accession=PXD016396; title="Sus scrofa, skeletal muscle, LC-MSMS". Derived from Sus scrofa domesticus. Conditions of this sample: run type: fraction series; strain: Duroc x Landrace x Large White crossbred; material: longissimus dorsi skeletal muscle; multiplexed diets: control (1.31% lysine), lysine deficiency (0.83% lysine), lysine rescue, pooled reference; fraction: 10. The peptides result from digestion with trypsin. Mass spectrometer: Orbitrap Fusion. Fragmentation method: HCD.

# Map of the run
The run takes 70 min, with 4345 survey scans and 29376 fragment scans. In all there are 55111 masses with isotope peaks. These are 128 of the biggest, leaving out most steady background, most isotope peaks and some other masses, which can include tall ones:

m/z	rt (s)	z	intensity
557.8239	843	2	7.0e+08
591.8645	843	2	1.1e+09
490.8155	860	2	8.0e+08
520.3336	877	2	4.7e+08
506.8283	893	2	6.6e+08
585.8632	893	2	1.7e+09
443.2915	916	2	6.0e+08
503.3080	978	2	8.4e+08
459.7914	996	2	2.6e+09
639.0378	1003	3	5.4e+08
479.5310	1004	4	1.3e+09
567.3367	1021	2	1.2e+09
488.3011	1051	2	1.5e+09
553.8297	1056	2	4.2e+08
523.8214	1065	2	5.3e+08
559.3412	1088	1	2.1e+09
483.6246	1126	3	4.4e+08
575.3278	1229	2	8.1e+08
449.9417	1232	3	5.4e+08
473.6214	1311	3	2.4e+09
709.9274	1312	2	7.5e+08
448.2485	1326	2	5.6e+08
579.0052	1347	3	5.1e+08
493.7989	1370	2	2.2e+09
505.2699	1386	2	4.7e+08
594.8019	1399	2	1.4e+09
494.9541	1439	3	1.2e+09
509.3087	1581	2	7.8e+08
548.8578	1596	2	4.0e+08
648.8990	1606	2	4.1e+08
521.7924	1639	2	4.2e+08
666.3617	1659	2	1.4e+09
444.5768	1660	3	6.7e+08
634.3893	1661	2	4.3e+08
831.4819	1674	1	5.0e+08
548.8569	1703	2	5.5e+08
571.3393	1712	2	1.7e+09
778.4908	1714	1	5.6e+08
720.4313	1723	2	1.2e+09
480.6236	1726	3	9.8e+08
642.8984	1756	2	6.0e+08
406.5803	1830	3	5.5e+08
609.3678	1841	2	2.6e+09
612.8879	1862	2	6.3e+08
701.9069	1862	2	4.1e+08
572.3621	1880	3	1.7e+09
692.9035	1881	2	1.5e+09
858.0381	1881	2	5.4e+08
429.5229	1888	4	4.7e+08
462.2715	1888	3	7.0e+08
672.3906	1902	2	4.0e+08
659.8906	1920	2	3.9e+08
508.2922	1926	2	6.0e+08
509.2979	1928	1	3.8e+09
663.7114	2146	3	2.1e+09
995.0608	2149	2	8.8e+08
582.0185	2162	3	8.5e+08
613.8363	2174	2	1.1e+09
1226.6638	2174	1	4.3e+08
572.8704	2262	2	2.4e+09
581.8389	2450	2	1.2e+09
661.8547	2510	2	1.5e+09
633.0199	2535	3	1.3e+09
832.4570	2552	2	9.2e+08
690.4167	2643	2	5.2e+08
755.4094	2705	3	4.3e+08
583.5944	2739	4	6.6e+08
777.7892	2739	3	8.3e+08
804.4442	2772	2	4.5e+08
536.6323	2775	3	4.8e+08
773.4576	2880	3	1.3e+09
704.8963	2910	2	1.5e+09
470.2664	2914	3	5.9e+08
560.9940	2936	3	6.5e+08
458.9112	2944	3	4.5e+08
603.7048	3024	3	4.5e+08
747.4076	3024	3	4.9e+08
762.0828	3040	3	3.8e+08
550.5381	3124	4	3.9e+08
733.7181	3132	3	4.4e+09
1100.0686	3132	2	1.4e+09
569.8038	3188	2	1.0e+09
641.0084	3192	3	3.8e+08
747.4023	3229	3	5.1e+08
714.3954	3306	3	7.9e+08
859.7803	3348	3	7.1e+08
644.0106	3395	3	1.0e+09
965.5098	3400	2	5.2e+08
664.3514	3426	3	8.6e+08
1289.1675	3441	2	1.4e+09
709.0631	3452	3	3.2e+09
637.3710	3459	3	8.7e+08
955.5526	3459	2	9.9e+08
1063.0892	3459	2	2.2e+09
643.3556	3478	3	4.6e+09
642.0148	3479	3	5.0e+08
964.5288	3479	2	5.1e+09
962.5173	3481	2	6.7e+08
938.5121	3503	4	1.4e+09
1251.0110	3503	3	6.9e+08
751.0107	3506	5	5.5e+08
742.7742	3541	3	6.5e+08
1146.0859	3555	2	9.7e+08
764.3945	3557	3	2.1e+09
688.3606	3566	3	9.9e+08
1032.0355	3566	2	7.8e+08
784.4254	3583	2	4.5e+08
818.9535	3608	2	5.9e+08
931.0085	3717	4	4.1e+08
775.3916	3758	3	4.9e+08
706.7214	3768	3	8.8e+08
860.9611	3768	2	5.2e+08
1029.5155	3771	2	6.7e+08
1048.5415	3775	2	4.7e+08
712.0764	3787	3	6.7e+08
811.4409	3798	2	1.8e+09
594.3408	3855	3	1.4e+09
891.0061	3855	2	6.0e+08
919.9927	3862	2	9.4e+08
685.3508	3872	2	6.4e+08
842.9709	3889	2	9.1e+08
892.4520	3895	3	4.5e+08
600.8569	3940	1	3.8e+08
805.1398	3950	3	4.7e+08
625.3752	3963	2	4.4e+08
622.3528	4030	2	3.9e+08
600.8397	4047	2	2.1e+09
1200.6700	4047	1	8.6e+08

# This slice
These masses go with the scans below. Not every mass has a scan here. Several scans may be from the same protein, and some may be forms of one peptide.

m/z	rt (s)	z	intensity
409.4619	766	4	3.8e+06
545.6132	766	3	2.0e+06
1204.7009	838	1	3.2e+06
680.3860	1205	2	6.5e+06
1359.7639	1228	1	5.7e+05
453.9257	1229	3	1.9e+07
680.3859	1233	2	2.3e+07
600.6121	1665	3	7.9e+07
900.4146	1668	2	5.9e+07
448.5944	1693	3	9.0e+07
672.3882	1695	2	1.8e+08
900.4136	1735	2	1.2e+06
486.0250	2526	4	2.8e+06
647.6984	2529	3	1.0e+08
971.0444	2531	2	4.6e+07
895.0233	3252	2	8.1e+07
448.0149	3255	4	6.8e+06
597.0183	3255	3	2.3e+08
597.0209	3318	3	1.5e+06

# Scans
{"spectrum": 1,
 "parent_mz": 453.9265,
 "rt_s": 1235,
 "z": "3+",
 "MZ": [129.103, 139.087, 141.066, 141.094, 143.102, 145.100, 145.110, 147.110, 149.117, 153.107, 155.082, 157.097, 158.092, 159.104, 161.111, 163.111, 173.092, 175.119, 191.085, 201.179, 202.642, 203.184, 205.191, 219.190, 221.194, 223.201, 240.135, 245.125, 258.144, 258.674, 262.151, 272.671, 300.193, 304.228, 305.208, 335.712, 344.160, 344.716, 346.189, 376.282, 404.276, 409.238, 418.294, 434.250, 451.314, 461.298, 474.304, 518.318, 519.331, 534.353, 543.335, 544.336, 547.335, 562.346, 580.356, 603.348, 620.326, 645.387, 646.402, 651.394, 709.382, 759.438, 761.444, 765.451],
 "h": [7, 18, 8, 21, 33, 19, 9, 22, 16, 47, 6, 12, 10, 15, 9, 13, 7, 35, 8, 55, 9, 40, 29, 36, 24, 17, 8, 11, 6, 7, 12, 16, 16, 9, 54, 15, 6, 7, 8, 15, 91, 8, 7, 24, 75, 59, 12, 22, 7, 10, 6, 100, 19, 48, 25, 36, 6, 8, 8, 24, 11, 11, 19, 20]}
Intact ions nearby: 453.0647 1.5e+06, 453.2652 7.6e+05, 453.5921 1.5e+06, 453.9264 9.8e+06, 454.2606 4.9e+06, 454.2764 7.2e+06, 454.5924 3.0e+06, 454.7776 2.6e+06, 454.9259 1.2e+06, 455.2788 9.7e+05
Plausible peptides:
1) [+304.2054]-VGTM[+15.9949]AEK[+304.2054], 99%
Protein: Four and a half LIM domains protein 1 (fhl1C, Q9GL05)
Fragment annotation: b3-H2O at 544.336; b1 at 404.276; y1 at 451.314; b2 at 461.298; tag ion at 305.208; b3 at 562.346; y2 at 580.356; y3 at 651.394; a1 at 376.282; b4 at 709.382; a3 at 534.353; b4-CH4SO at 645.387

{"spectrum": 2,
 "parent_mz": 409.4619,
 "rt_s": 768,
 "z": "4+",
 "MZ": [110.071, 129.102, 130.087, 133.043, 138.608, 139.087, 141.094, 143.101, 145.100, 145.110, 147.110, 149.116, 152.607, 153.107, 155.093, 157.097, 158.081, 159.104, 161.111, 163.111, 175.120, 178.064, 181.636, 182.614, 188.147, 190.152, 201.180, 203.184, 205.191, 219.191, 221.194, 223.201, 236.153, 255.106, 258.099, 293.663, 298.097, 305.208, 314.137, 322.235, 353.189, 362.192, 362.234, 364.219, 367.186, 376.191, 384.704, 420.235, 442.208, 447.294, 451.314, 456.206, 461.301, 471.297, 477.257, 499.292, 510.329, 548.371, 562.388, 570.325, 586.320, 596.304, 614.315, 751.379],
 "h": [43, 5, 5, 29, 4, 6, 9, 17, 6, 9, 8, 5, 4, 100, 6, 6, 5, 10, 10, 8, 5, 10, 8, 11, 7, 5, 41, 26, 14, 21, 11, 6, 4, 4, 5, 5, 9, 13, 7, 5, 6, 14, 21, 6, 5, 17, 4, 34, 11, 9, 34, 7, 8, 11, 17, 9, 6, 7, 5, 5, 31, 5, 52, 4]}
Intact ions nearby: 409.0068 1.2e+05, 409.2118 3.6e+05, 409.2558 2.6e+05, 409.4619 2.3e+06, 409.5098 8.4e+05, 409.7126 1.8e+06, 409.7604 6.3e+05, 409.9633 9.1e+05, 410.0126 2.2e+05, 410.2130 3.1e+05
Plausible peptides:
1) [+304.2054]-DGHHC[+57.0215]C[+57.0215]LK[+304.2054], 99%
Protein: Four and a half LIM domains protein 1 (fhl1C, Q9GL05)
Fragment annotation: b3 at 614.315; imm H at 110.071; b1 at 420.235; y1 at 451.314; a3 at 586.320; imm C(cam) at 133.043; b4^2 at 376.191; b2 at 477.257; tag ion at 305.208; b5^2 at 456.206; b3-H2O at 596.304; b4-H2O^2 at 367.186; b4 at 751.379

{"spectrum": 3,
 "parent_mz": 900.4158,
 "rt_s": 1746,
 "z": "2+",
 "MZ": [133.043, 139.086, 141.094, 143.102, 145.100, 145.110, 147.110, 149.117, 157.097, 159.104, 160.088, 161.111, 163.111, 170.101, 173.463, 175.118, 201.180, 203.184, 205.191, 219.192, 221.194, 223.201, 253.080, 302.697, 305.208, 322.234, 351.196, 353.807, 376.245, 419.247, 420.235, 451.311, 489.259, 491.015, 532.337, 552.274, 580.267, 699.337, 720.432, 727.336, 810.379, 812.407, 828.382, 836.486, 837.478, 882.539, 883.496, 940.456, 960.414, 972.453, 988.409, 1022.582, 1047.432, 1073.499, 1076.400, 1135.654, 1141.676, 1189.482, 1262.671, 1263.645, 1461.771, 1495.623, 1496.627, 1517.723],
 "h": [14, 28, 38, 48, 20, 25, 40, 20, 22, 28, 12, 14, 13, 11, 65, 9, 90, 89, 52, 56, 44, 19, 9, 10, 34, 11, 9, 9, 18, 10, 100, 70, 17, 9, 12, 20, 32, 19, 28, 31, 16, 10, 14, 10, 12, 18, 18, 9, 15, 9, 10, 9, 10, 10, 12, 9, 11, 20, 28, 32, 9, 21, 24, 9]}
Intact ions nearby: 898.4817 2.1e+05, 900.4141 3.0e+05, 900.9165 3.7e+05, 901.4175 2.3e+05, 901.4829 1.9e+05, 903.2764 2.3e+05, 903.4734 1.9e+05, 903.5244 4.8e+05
Plausible peptides:
1) [+304.2054]-DC[+57.0215]FTC[+57.0215]SNC[+57.0215]K[+304.2054], 99%
Protein: Four and a half LIM domains protein 1 (fhl1C, Q9GL05)
Fragment annotation: b1 at 420.235; y1 at 451.311; tag ion at 305.208; b2 at 580.267; b3 at 727.336; a2 at 552.274; b7 at 1189.482; a3 at 699.337; b4-H2O at 810.379; a5 at 960.414; b4 at 828.382; imm C(cam) at 133.043; b5 at 988.409; y4 at 812.407; y6 at 1073.499; y5 at 972.453

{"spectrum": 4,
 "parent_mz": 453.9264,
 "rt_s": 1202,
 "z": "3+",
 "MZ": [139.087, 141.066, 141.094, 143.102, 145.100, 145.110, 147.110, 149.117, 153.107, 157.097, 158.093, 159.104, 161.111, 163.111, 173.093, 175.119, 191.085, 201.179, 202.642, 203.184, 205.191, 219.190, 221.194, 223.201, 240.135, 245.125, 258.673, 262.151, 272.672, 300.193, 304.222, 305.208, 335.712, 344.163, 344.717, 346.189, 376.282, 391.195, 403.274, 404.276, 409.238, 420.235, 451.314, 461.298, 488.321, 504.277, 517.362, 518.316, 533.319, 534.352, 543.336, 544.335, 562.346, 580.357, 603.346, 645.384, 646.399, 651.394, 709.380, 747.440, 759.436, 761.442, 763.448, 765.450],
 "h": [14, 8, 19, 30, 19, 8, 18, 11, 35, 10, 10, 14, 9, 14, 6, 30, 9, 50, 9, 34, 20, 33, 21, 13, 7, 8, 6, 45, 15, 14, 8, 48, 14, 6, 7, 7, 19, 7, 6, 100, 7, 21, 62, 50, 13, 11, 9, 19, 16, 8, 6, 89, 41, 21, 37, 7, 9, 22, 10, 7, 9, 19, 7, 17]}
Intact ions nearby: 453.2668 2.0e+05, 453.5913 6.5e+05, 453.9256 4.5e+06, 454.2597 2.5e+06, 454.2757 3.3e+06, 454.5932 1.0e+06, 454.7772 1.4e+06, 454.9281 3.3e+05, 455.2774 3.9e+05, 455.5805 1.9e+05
The same precursor as scan 1. Recurring here: that scan's b1, b2, b3, b4, y1, y2 and y3.
Plausible peptides:
1) [+304.2054]-VGTM[+15.9949]AEK[+304.2054], 99%
Protein: Four and a half LIM domains protein 1 (fhl1C, Q9GL05)
Fragment annotation: b1 at 404.276; b3-H2O at 544.335; y1 at 451.314; b2 at 461.298; tag ion at 305.208; b3 at 562.346; y3 at 651.394; y2 at 580.357; a1 at 376.282; b4 at 709.380; a3 at 534.352; b4-CH4SO at 645.384

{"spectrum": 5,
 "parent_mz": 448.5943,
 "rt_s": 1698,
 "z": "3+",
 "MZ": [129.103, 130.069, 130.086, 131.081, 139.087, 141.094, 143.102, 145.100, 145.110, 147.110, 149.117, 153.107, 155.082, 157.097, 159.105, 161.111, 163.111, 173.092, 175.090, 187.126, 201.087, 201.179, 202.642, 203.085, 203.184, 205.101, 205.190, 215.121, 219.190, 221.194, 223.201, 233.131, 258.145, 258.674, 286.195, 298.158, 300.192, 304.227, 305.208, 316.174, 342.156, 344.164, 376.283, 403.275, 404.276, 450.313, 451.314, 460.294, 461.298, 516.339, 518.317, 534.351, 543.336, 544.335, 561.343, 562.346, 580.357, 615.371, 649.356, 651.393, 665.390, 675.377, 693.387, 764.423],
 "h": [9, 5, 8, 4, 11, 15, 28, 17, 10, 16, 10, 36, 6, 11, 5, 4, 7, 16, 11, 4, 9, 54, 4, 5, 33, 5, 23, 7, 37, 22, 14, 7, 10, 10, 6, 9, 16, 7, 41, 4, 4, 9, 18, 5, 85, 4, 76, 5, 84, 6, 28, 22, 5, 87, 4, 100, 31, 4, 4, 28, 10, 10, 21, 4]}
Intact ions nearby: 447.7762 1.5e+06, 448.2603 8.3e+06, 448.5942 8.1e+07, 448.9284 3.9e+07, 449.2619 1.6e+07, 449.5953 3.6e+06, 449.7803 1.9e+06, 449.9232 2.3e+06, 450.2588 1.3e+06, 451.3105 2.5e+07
Compared with scan 4, the neutral mass is about 16.00 Da lighter. Recurring here: that scan's b1, b2, b3, y1, y2 and y3. Shifted by that mass: scan 4's b4 to 693.387.
Plausible peptides:
1) [+304.2054]-VGTMAEK[+304.2054], 99%
Protein: Four and a half LIM domains protein 1 (fhl1C, Q9GL05)
Fragment annotation: b3 at 562.346; b3-H2O at 544.335; b1 at 404.276; b2 at 461.298; y1 at 451.314; tag ion at 305.208; y2 at 580.357; y3 at 651.393; a3 at 534.351; b4 at 693.387; a1 at 376.283; AE-CO internal at 173.092; MA-CO internal at 175.090; b4-H2O at 675.377; a4 at 665.390; AE internal at 201.087; MA internal at 203.085; b5 at 764.423

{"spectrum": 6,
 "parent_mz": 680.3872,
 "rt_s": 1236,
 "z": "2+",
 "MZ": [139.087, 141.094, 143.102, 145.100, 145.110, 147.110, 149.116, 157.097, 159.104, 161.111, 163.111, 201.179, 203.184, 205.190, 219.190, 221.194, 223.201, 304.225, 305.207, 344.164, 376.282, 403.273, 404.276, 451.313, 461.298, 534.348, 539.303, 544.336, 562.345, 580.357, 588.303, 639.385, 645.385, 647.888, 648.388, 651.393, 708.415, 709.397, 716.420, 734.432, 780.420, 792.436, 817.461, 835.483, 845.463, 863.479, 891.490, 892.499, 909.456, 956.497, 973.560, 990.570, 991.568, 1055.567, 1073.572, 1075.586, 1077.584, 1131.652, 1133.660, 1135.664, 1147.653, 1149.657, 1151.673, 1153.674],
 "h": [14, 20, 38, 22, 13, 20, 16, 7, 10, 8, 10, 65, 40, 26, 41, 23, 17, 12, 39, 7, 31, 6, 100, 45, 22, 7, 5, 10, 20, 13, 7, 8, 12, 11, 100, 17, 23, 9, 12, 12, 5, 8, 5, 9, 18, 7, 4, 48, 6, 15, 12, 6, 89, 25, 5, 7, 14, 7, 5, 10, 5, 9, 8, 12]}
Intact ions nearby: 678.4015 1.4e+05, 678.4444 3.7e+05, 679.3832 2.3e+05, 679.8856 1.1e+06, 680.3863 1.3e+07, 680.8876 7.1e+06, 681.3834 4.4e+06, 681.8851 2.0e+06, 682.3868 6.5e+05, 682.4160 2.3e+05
Same neutral mass as scan 1, in a different charge state and at about the same time. The peaks in common include that scan's b1, b2, b3, y1, y2 and y3.
Plausible peptides:
1) [+304.2054]-VGTM[+15.9949]AEK[+304.2054], 99%
Protein: Four and a half LIM domains protein 1 (fhl1C, Q9GL05)
Fragment annotation: b1 at 404.276; parent-CH4SO^2 at 648.388; y6-CH4SO at 892.499; y1 at 451.313; a1 at 376.282; b2 at 461.298; b3 at 562.345; b6-CH4SO at 845.463; y3 at 651.393; y6 at 956.497; y2 at 580.357; y4-CH4SO at 734.432; b5-CH4SO at 716.420; b4-CH4SO at 645.385; b3-H2O at 544.336; a3 at 534.348; b6 at 909.456; b5 at 780.420

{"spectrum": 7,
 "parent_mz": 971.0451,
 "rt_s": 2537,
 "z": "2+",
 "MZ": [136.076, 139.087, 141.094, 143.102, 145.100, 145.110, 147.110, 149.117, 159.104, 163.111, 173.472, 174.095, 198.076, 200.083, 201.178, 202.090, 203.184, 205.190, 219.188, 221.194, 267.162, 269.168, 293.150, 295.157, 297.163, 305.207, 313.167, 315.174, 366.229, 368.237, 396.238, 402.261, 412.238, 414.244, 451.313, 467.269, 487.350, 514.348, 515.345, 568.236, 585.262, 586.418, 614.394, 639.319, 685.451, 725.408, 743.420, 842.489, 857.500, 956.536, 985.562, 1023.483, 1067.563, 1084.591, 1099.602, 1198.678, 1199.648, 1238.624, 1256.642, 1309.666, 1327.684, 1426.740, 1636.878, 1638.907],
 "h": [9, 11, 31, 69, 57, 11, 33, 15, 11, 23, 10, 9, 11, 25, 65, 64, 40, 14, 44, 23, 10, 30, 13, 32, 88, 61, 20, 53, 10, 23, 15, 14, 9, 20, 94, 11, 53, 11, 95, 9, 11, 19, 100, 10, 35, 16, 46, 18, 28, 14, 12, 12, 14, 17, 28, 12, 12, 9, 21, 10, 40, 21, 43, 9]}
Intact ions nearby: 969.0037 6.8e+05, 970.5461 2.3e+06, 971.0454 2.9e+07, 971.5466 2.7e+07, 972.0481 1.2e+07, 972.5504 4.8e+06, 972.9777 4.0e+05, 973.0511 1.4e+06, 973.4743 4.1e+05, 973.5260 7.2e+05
Plausible peptides:
1) [+304.2054]-PIVAGDQNVEYK[+304.2054], 99%
Protein: Four and a half LIM domains protein 1 (fhl1C, Q9GL05)
Fragment annotation: b2 at 515.345; y1 at 451.313; a2 at 487.350; y3 at 743.420; y9 at 1327.684; b4 at 685.451; b6 at 857.500; b8 at 1099.602; y8 at 1256.642; y10 at 1426.740; a3 at 586.418; y4 at 842.489; y6 at 1084.591; y3-H2O at 725.408; y6-NH3 at 1067.563; b1 at 402.261; y5 at 956.536; b7 at 985.562; b9 at 1198.678; y9-H2O at 1309.666; imm Y at 136.076; y8-H2O at 1238.624

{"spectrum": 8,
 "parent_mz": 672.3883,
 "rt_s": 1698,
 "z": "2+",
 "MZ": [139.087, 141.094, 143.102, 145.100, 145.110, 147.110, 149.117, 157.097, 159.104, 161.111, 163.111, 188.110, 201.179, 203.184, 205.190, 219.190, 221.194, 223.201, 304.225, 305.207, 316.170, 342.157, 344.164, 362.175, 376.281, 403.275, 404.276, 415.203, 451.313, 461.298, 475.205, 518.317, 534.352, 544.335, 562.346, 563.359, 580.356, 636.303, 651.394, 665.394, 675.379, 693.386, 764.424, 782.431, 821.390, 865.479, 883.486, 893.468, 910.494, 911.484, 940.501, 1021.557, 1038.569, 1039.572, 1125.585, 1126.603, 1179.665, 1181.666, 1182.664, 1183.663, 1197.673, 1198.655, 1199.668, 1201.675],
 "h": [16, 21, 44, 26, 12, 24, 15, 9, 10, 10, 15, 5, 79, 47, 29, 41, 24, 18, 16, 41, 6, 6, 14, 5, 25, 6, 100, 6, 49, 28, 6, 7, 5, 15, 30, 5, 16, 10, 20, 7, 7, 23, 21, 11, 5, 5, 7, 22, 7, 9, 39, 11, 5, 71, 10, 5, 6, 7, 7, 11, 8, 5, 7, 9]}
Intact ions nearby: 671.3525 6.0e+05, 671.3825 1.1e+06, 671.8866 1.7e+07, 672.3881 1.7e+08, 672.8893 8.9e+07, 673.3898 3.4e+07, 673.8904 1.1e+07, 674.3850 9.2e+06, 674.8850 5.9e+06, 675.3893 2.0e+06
The same neutral mass as scan 5, in a different charge state and at about the same time. The peaks in common include that scan's b1, b2, b3, b4, b5, y1, y2 and y3.
Plausible peptides:
1) [+304.2054]-VGTMAEK[+304.2054], 99%
Protein: Four and a half LIM domains protein 1 (fhl1C, Q9GL05)
Fragment annotation: b1 at 404.276; y1 at 451.313; y6 at 940.501; b3 at 562.346; b2 at 461.298; a1 at 376.281; b4 at 693.386; b6 at 893.468; b5 at 764.424; y3 at 651.394; y2 at 580.356; b3-H2O at 544.335; y4 at 782.431; b4-H2O at 675.379; y5 at 883.486; a4 at 665.394; a3 at 534.352; y5-H2O at 865.479

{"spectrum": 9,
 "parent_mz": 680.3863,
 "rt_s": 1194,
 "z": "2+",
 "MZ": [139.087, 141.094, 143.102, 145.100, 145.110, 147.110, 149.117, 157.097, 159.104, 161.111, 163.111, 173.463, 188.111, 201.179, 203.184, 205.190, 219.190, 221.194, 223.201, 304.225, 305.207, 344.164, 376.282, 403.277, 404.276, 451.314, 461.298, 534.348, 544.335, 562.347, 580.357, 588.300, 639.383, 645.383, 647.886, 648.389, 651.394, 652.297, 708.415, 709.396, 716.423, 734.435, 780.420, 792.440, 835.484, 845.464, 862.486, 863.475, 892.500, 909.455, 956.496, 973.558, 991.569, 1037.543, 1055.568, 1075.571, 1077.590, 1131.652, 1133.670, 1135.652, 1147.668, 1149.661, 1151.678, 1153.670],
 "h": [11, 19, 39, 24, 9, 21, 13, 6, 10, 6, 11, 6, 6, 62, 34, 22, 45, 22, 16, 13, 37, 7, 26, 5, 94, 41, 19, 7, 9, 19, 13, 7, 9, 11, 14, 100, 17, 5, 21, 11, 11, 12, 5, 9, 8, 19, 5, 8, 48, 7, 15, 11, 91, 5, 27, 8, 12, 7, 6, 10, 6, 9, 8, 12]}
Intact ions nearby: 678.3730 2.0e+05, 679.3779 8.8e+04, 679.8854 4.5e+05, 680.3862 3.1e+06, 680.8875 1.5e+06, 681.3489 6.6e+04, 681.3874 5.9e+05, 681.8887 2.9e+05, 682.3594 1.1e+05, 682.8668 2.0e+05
The same neutral mass as scan 1, in a different charge state. Recurring here: scan 1's b1, b2, b3, y1, y2 and y3.
Plausible peptides:
1) [+304.2054]-VGTM[+15.9949]AEK[+304.2054], 99%
Protein: Four and a half LIM domains protein 1 (fhl1C, Q9GL05)
Fragment annotation: parent-CH4SO^2 at 648.389; b1 at 404.276; y6-CH4SO at 892.500; y1 at 451.314; a1 at 376.282; b2 at 461.298; b3 at 562.347; b6-CH4SO at 845.464; y3 at 651.394; y6 at 956.496; y2 at 580.357; y4-CH4SO at 734.435; b5-CH4SO at 716.423; b4-CH4SO at 645.383; b3-H2O at 544.335; b6 at 909.455; a3 at 534.348; b5 at 780.420

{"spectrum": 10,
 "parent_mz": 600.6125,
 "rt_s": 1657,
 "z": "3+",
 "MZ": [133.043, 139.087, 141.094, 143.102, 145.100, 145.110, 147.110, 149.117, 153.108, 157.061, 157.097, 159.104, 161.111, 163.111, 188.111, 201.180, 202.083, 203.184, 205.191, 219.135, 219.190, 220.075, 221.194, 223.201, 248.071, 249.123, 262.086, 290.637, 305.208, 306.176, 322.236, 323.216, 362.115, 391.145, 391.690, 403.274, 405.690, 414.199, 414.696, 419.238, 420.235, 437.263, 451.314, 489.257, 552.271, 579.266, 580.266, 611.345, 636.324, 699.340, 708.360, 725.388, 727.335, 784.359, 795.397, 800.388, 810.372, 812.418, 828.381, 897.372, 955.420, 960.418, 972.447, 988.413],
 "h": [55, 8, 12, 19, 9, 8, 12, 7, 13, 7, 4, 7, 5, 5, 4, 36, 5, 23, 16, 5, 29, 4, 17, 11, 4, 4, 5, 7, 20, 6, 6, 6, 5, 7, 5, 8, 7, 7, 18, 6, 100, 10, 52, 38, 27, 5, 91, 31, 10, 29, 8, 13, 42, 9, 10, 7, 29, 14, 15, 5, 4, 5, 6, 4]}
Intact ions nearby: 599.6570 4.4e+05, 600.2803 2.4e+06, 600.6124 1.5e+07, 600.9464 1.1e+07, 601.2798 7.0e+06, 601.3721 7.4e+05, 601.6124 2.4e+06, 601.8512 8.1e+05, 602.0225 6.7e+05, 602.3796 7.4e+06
The same neutral mass as scan 3, at another charge. The peaks in common include scan 3's b1, b2, b3, b4, b5, y1, y4 and y5.
Plausible peptides:
1) [+304.2054]-DC[+57.0215]FTC[+57.0215]SNC[+57.0215]K[+304.2054], 99%
Protein: Four and a half LIM domains protein 1 (fhl1C, Q9GL05)
Fragment annotation: b1 at 420.235; b2 at 580.266; imm C(cam) at 133.043; y1 at 451.314; b3 at 727.335; y2 at 611.345; b4-H2O at 810.372; a3 at 699.340; a2 at 552.271; tag ion at 305.208; b4 at 828.381; y4 at 812.418; y3 at 725.388; y4-NH3 at 795.397; y3-NH3 at 708.360; a4 at 800.388; y2^2 at 306.176; y5 at 972.447; TC[+57.0215] internal at 262.086; SN internal at 202.083; a5 at 960.418; y5-NH3 at 955.420; C[+57.0215]S internal at 248.071; FT internal at 249.123; b5 at 988.413; C[+57.0215]S-CO internal at 220.075

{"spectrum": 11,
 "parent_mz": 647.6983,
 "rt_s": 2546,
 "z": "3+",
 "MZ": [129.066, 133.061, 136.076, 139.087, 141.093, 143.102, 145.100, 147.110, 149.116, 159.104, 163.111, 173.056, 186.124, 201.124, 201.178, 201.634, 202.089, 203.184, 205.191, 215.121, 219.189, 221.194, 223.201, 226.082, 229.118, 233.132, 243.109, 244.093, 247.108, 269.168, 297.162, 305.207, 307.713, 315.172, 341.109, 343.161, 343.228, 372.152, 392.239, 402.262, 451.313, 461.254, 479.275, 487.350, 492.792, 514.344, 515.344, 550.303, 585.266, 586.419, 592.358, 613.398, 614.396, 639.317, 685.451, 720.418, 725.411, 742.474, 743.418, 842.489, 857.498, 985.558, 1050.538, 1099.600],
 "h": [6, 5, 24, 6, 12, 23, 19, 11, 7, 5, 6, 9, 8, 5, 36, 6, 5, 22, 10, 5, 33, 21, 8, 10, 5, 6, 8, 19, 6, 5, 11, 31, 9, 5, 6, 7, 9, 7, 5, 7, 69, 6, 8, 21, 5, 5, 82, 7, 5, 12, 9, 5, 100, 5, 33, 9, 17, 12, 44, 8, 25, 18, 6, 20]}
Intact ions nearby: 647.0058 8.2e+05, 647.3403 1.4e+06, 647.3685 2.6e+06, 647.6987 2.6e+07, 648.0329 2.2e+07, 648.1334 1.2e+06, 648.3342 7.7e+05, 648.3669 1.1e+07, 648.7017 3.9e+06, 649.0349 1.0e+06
The same neutral mass as scan 7, at another charge and at about the same time. The peaks in common include that scan's b2, b4, b6, b7, b8, y1, y3 and y4.
Plausible peptides:
1) [+304.2054]-PIVAGDQNVEYK[+304.2054], 99%
Protein: Four and a half LIM domains protein 1 (fhl1C, Q9GL05)
Fragment annotation: b2 at 515.344; y1 at 451.313; y3 at 743.418; b4 at 685.451; b6 at 857.498; imm Y at 136.076; a2 at 487.350; b8 at 1099.600; DQ internal at 244.093; b7 at 985.558; y3-H2O at 725.411; b5 at 742.474; a3 at 586.419; GD internal at 173.056; y4 at 842.489; QN internal at 243.109; b1 at 402.262; AGDQ internal at 372.152; NVE internal at 343.161; AG internal at 129.066; VE-CO internal at 201.124; VE internal at 229.118

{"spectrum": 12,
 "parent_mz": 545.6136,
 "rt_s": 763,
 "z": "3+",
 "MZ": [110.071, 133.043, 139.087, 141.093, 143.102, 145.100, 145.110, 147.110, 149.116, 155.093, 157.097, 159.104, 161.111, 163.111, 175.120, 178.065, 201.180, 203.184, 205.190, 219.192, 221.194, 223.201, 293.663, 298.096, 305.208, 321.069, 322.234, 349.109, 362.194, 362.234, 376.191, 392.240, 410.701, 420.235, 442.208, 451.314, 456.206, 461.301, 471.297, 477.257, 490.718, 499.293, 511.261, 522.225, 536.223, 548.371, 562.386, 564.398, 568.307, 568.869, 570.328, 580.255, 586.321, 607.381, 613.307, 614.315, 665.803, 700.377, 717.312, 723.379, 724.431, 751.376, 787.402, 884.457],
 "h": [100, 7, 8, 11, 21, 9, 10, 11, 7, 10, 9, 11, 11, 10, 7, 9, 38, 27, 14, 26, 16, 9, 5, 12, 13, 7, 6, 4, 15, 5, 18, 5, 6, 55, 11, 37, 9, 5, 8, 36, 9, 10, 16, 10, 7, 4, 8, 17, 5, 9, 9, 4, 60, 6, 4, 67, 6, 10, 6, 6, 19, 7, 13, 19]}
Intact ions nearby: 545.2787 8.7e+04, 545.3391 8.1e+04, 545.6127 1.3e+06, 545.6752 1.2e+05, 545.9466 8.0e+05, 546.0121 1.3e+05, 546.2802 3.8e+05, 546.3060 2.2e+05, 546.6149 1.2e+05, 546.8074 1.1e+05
Same neutral mass as scan 2, in a different charge state and at about the same time. Recurring here: scan 2's b1, b2, b3, b4, b4^2, b5^2 and y1.
Plausible peptides:
1) [+304.2054]-DGHHC[+57.0215]C[+57.0215]LK[+304.2054], 99%
Protein: Four and a half LIM domains protein 1 (fhl1C, Q9GL05)
Fragment annotation: imm H at 110.071; b3 at 614.315; a3 at 586.321; b1 at 420.235; y1 at 451.314; b2 at 477.257; y3 at 724.431; y4 at 884.457; b4^2 at 376.191; y2 at 564.398; y5^2 at 511.261; tag ion at 305.208; HC[+57.0215] internal at 298.096; b5^2 at 456.206; imm C(cam) at 133.043; b6^2 at 536.223; b4 at 751.376; C[+57.0215]C[+57.0215] internal at 321.069; a4 at 723.379; a1 at 392.240

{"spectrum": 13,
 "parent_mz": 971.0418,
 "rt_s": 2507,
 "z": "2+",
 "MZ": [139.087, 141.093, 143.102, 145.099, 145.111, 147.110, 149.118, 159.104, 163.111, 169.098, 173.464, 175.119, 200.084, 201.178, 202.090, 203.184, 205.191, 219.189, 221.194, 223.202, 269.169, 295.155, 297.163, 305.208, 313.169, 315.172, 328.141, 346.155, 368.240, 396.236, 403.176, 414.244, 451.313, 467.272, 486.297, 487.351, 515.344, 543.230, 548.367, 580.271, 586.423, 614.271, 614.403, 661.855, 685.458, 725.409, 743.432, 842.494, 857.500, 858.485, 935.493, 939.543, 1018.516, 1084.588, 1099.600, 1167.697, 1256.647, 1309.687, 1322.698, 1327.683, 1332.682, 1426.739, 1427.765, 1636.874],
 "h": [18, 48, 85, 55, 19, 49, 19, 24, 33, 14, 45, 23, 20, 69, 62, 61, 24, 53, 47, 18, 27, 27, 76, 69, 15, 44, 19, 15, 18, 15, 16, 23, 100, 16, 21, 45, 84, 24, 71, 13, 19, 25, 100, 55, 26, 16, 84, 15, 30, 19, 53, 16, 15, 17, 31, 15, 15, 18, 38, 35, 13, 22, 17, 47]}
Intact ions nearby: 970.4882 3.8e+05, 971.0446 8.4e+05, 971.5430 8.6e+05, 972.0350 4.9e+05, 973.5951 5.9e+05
Same neutral mass as scan 11, at another charge. Recurring here: that scan's b2, b4, b6, b8, y1, y3 and y4.
Plausible peptides:
1) [+304.2054]-PIVAGDQNVEYK[+304.2054], 99%
Protein: Four and a half LIM domains protein 1 (fhl1C, Q9GL05)
Fragment annotation: y1 at 451.313; y3 at 743.432; b2 at 515.344; a2 at 487.351; y9 at 1327.683; b8 at 1099.600; b6 at 857.500; b4 at 685.458; y10 at 1426.739; a3 at 586.423; b10-H2O at 1309.687; y6 at 1084.588; y3-H2O at 725.409; y4 at 842.494; y8 at 1256.647

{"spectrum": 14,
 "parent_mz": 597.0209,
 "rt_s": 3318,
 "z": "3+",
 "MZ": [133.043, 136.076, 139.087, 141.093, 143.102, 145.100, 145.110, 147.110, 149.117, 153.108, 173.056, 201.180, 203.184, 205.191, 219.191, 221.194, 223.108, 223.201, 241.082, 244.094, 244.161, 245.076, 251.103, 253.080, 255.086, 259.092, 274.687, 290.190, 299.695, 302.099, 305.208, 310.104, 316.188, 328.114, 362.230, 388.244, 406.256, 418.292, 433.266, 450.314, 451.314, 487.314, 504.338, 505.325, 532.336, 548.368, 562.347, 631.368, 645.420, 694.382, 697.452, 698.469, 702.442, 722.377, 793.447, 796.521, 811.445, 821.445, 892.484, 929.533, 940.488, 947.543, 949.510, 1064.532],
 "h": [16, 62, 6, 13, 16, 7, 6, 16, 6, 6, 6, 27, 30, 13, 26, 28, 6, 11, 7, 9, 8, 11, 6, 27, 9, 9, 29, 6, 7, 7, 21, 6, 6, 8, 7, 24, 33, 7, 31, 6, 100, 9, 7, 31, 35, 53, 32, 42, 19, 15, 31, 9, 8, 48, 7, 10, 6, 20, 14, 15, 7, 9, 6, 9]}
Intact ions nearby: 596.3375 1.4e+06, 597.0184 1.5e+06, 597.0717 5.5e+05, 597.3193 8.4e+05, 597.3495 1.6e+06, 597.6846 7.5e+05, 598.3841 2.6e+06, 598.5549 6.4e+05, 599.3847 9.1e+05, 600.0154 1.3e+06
Plausible peptides:
1) [+304.2054]-QVIGTGSFFPK[+304.2054], 99%
Protein: Four and a half LIM domains protein 1 (fhl1C, Q9GL05)
Fragment annotation: y1 at 451.314; y2 at 548.368; b2 at 532.336; b1 at 433.266; y2^2 at 274.687; tag ion at 305.208; b3 at 645.420; y5 at 929.533; b7 at 947.543; b4 at 702.442; a2 at 504.338

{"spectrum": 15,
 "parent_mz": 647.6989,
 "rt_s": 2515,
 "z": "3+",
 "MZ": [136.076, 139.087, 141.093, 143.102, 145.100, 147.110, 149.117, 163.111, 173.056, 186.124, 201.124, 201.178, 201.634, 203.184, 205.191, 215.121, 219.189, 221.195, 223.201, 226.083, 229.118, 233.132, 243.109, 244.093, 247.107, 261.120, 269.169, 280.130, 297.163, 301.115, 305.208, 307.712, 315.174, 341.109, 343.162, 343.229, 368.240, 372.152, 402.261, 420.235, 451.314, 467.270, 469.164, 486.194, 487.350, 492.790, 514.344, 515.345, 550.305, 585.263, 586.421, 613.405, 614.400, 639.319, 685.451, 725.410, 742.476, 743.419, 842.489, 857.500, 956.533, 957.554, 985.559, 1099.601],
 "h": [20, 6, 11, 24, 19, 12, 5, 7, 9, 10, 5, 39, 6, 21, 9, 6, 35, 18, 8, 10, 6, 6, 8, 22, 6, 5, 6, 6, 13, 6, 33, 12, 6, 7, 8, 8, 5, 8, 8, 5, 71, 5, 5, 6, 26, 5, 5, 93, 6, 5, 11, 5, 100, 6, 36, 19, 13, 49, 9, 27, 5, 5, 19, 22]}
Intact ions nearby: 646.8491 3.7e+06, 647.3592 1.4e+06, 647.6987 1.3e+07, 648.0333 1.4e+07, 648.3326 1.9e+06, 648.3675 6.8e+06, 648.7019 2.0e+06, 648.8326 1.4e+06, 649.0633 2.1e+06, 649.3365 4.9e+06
Same neutral mass as scan 7, at another charge and at about the same time. Shared peaks include scan 7's b4, b6, b7, b8, y1, y3, y4 and y5.
Plausible peptides:
1) [+304.2054]-PIVAGDQNVEYK[+304.2054], 99%
Protein: Four and a half LIM domains protein 1 (fhl1C, Q9GL05)
Fragment annotation: b2 at 515.345; y1 at 451.314; y3 at 743.419; b4 at 685.451; b6 at 857.500; a2 at 487.350; DQ internal at 244.093; b8 at 1099.601; imm Y at 136.076; y3-H2O at 725.410; b7 at 985.559; b5 at 742.476; a3 at 586.421; y4 at 842.489; GD internal at 173.056; QN internal at 243.109; b1 at 402.261; AGDQ internal at 372.152; NVE internal at 343.162; GDQ internal at 301.115; VE internal at 229.118; VE-CO internal at 201.124; y5 at 956.533

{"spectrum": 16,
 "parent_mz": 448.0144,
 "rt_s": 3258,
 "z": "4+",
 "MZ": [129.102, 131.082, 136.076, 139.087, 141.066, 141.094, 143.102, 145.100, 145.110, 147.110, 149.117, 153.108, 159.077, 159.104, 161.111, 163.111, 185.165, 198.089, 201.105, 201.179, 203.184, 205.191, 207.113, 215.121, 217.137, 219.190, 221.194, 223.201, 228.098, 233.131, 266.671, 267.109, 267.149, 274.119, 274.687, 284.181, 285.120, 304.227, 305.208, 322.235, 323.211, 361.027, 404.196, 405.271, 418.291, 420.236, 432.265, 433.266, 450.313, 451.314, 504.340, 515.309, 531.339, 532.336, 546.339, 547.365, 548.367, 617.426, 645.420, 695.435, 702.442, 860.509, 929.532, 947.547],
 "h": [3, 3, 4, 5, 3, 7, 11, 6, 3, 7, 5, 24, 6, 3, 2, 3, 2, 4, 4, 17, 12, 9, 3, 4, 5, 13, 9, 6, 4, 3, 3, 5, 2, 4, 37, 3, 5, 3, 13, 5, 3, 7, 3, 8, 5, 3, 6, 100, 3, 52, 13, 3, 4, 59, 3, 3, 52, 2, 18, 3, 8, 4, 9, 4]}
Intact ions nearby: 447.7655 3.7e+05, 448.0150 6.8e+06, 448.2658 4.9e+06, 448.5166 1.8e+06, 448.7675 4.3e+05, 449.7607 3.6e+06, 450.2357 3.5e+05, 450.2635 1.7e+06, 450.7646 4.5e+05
Same neutral mass as scan 14, in a different charge state. Shared peaks include scan 14's b2, b3, b4, b7, y1, y2, y2^2 and y5.
Plausible peptides:
1) [+304.2054]-QVIGTGSFFPK[+304.2054], 99%
Protein: Four and a half LIM domains protein 1 (fhl1C, Q9GL05)
Fragment annotation: b1 at 433.266; b2 at 532.336; y2 at 548.367; y1 at 451.314; y2^2 at 274.687; b3 at 645.420; tag ion at 305.208; a2 at 504.340; y5 at 929.532; a1 at 405.271; b4 at 702.442; GT internal at 159.077; b6 at 860.509; b7 at 947.547; y2-NH3 at 531.339; GT-CO internal at 131.082; GT-H2O internal at 141.066; y3 at 695.435; b2-NH3 at 515.309; a3 at 617.426

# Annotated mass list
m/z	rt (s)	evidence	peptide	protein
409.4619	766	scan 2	[+304.2054]-DGHHC[+57.0215]C[+57.0215]LK[+304.2054]	fhl1C
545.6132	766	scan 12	[+304.2054]-DGHHC[+57.0215]C[+57.0215]LK[+304.2054]	fhl1C
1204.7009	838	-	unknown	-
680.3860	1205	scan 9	[+304.2054]-VGTM[+15.9949]AEK[+304.2054]	fhl1C
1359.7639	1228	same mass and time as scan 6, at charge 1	[+304.2054]-VGTM[+15.9949]AEK[+304.2054]	fhl1C
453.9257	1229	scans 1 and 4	[+304.2054]-VGTM[+15.9949]AEK[+304.2054]	fhl1C
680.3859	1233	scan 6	[+304.2054]-VGTM[+15.9949]AEK[+304.2054]	fhl1C
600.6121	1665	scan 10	[+304.2054]-DC[+57.0215]FTC[+57.0215]SNC[+57.0215]K[+304.2054]	fhl1C
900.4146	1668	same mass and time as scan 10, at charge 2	[+304.2054]-DC[+57.0215]FTC[+57.0215]SNC[+57.0215]K[+304.2054]	fhl1C
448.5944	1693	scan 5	[+304.2054]-VGTMAEK[+304.2054]	fhl1C
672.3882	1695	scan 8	[+304.2054]-VGTMAEK[+304.2054]	fhl1C
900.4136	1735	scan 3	[+304.2054]-DC[+57.0215]FTC[+57.0215]SNC[+57.0215]K[+304.2054]	fhl1C
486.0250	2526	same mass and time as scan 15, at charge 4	[+304.2054]-PIVAGDQNVEYK[+304.2054]	fhl1C
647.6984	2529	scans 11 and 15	[+304.2054]-PIVAGDQNVEYK[+304.2054]	fhl1C
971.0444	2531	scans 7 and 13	[+304.2054]-PIVAGDQNVEYK[+304.2054]	fhl1C
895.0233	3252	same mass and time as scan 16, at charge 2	[+304.2054]-QVIGTGSFFPK[+304.2054]	fhl1C
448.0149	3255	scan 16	[+304.2054]-QVIGTGSFFPK[+304.2054]	fhl1C
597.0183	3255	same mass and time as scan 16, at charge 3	[+304.2054]-QVIGTGSFFPK[+304.2054]	fhl1C
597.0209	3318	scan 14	[+304.2054]-QVIGTGSFFPK[+304.2054]	fhl1C

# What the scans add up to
- Scans 1, 2, 3, 4, 5, 6, 7, 8, 9, 10, 11, 12, 13, 14, 15 and 16: 5 peptides of Four and a half LIM domains protein 1 (fhl1C, Q9GL05). These scans cover residues 14-20, 39-46, 123-134 and 141-160 of its 339 residues.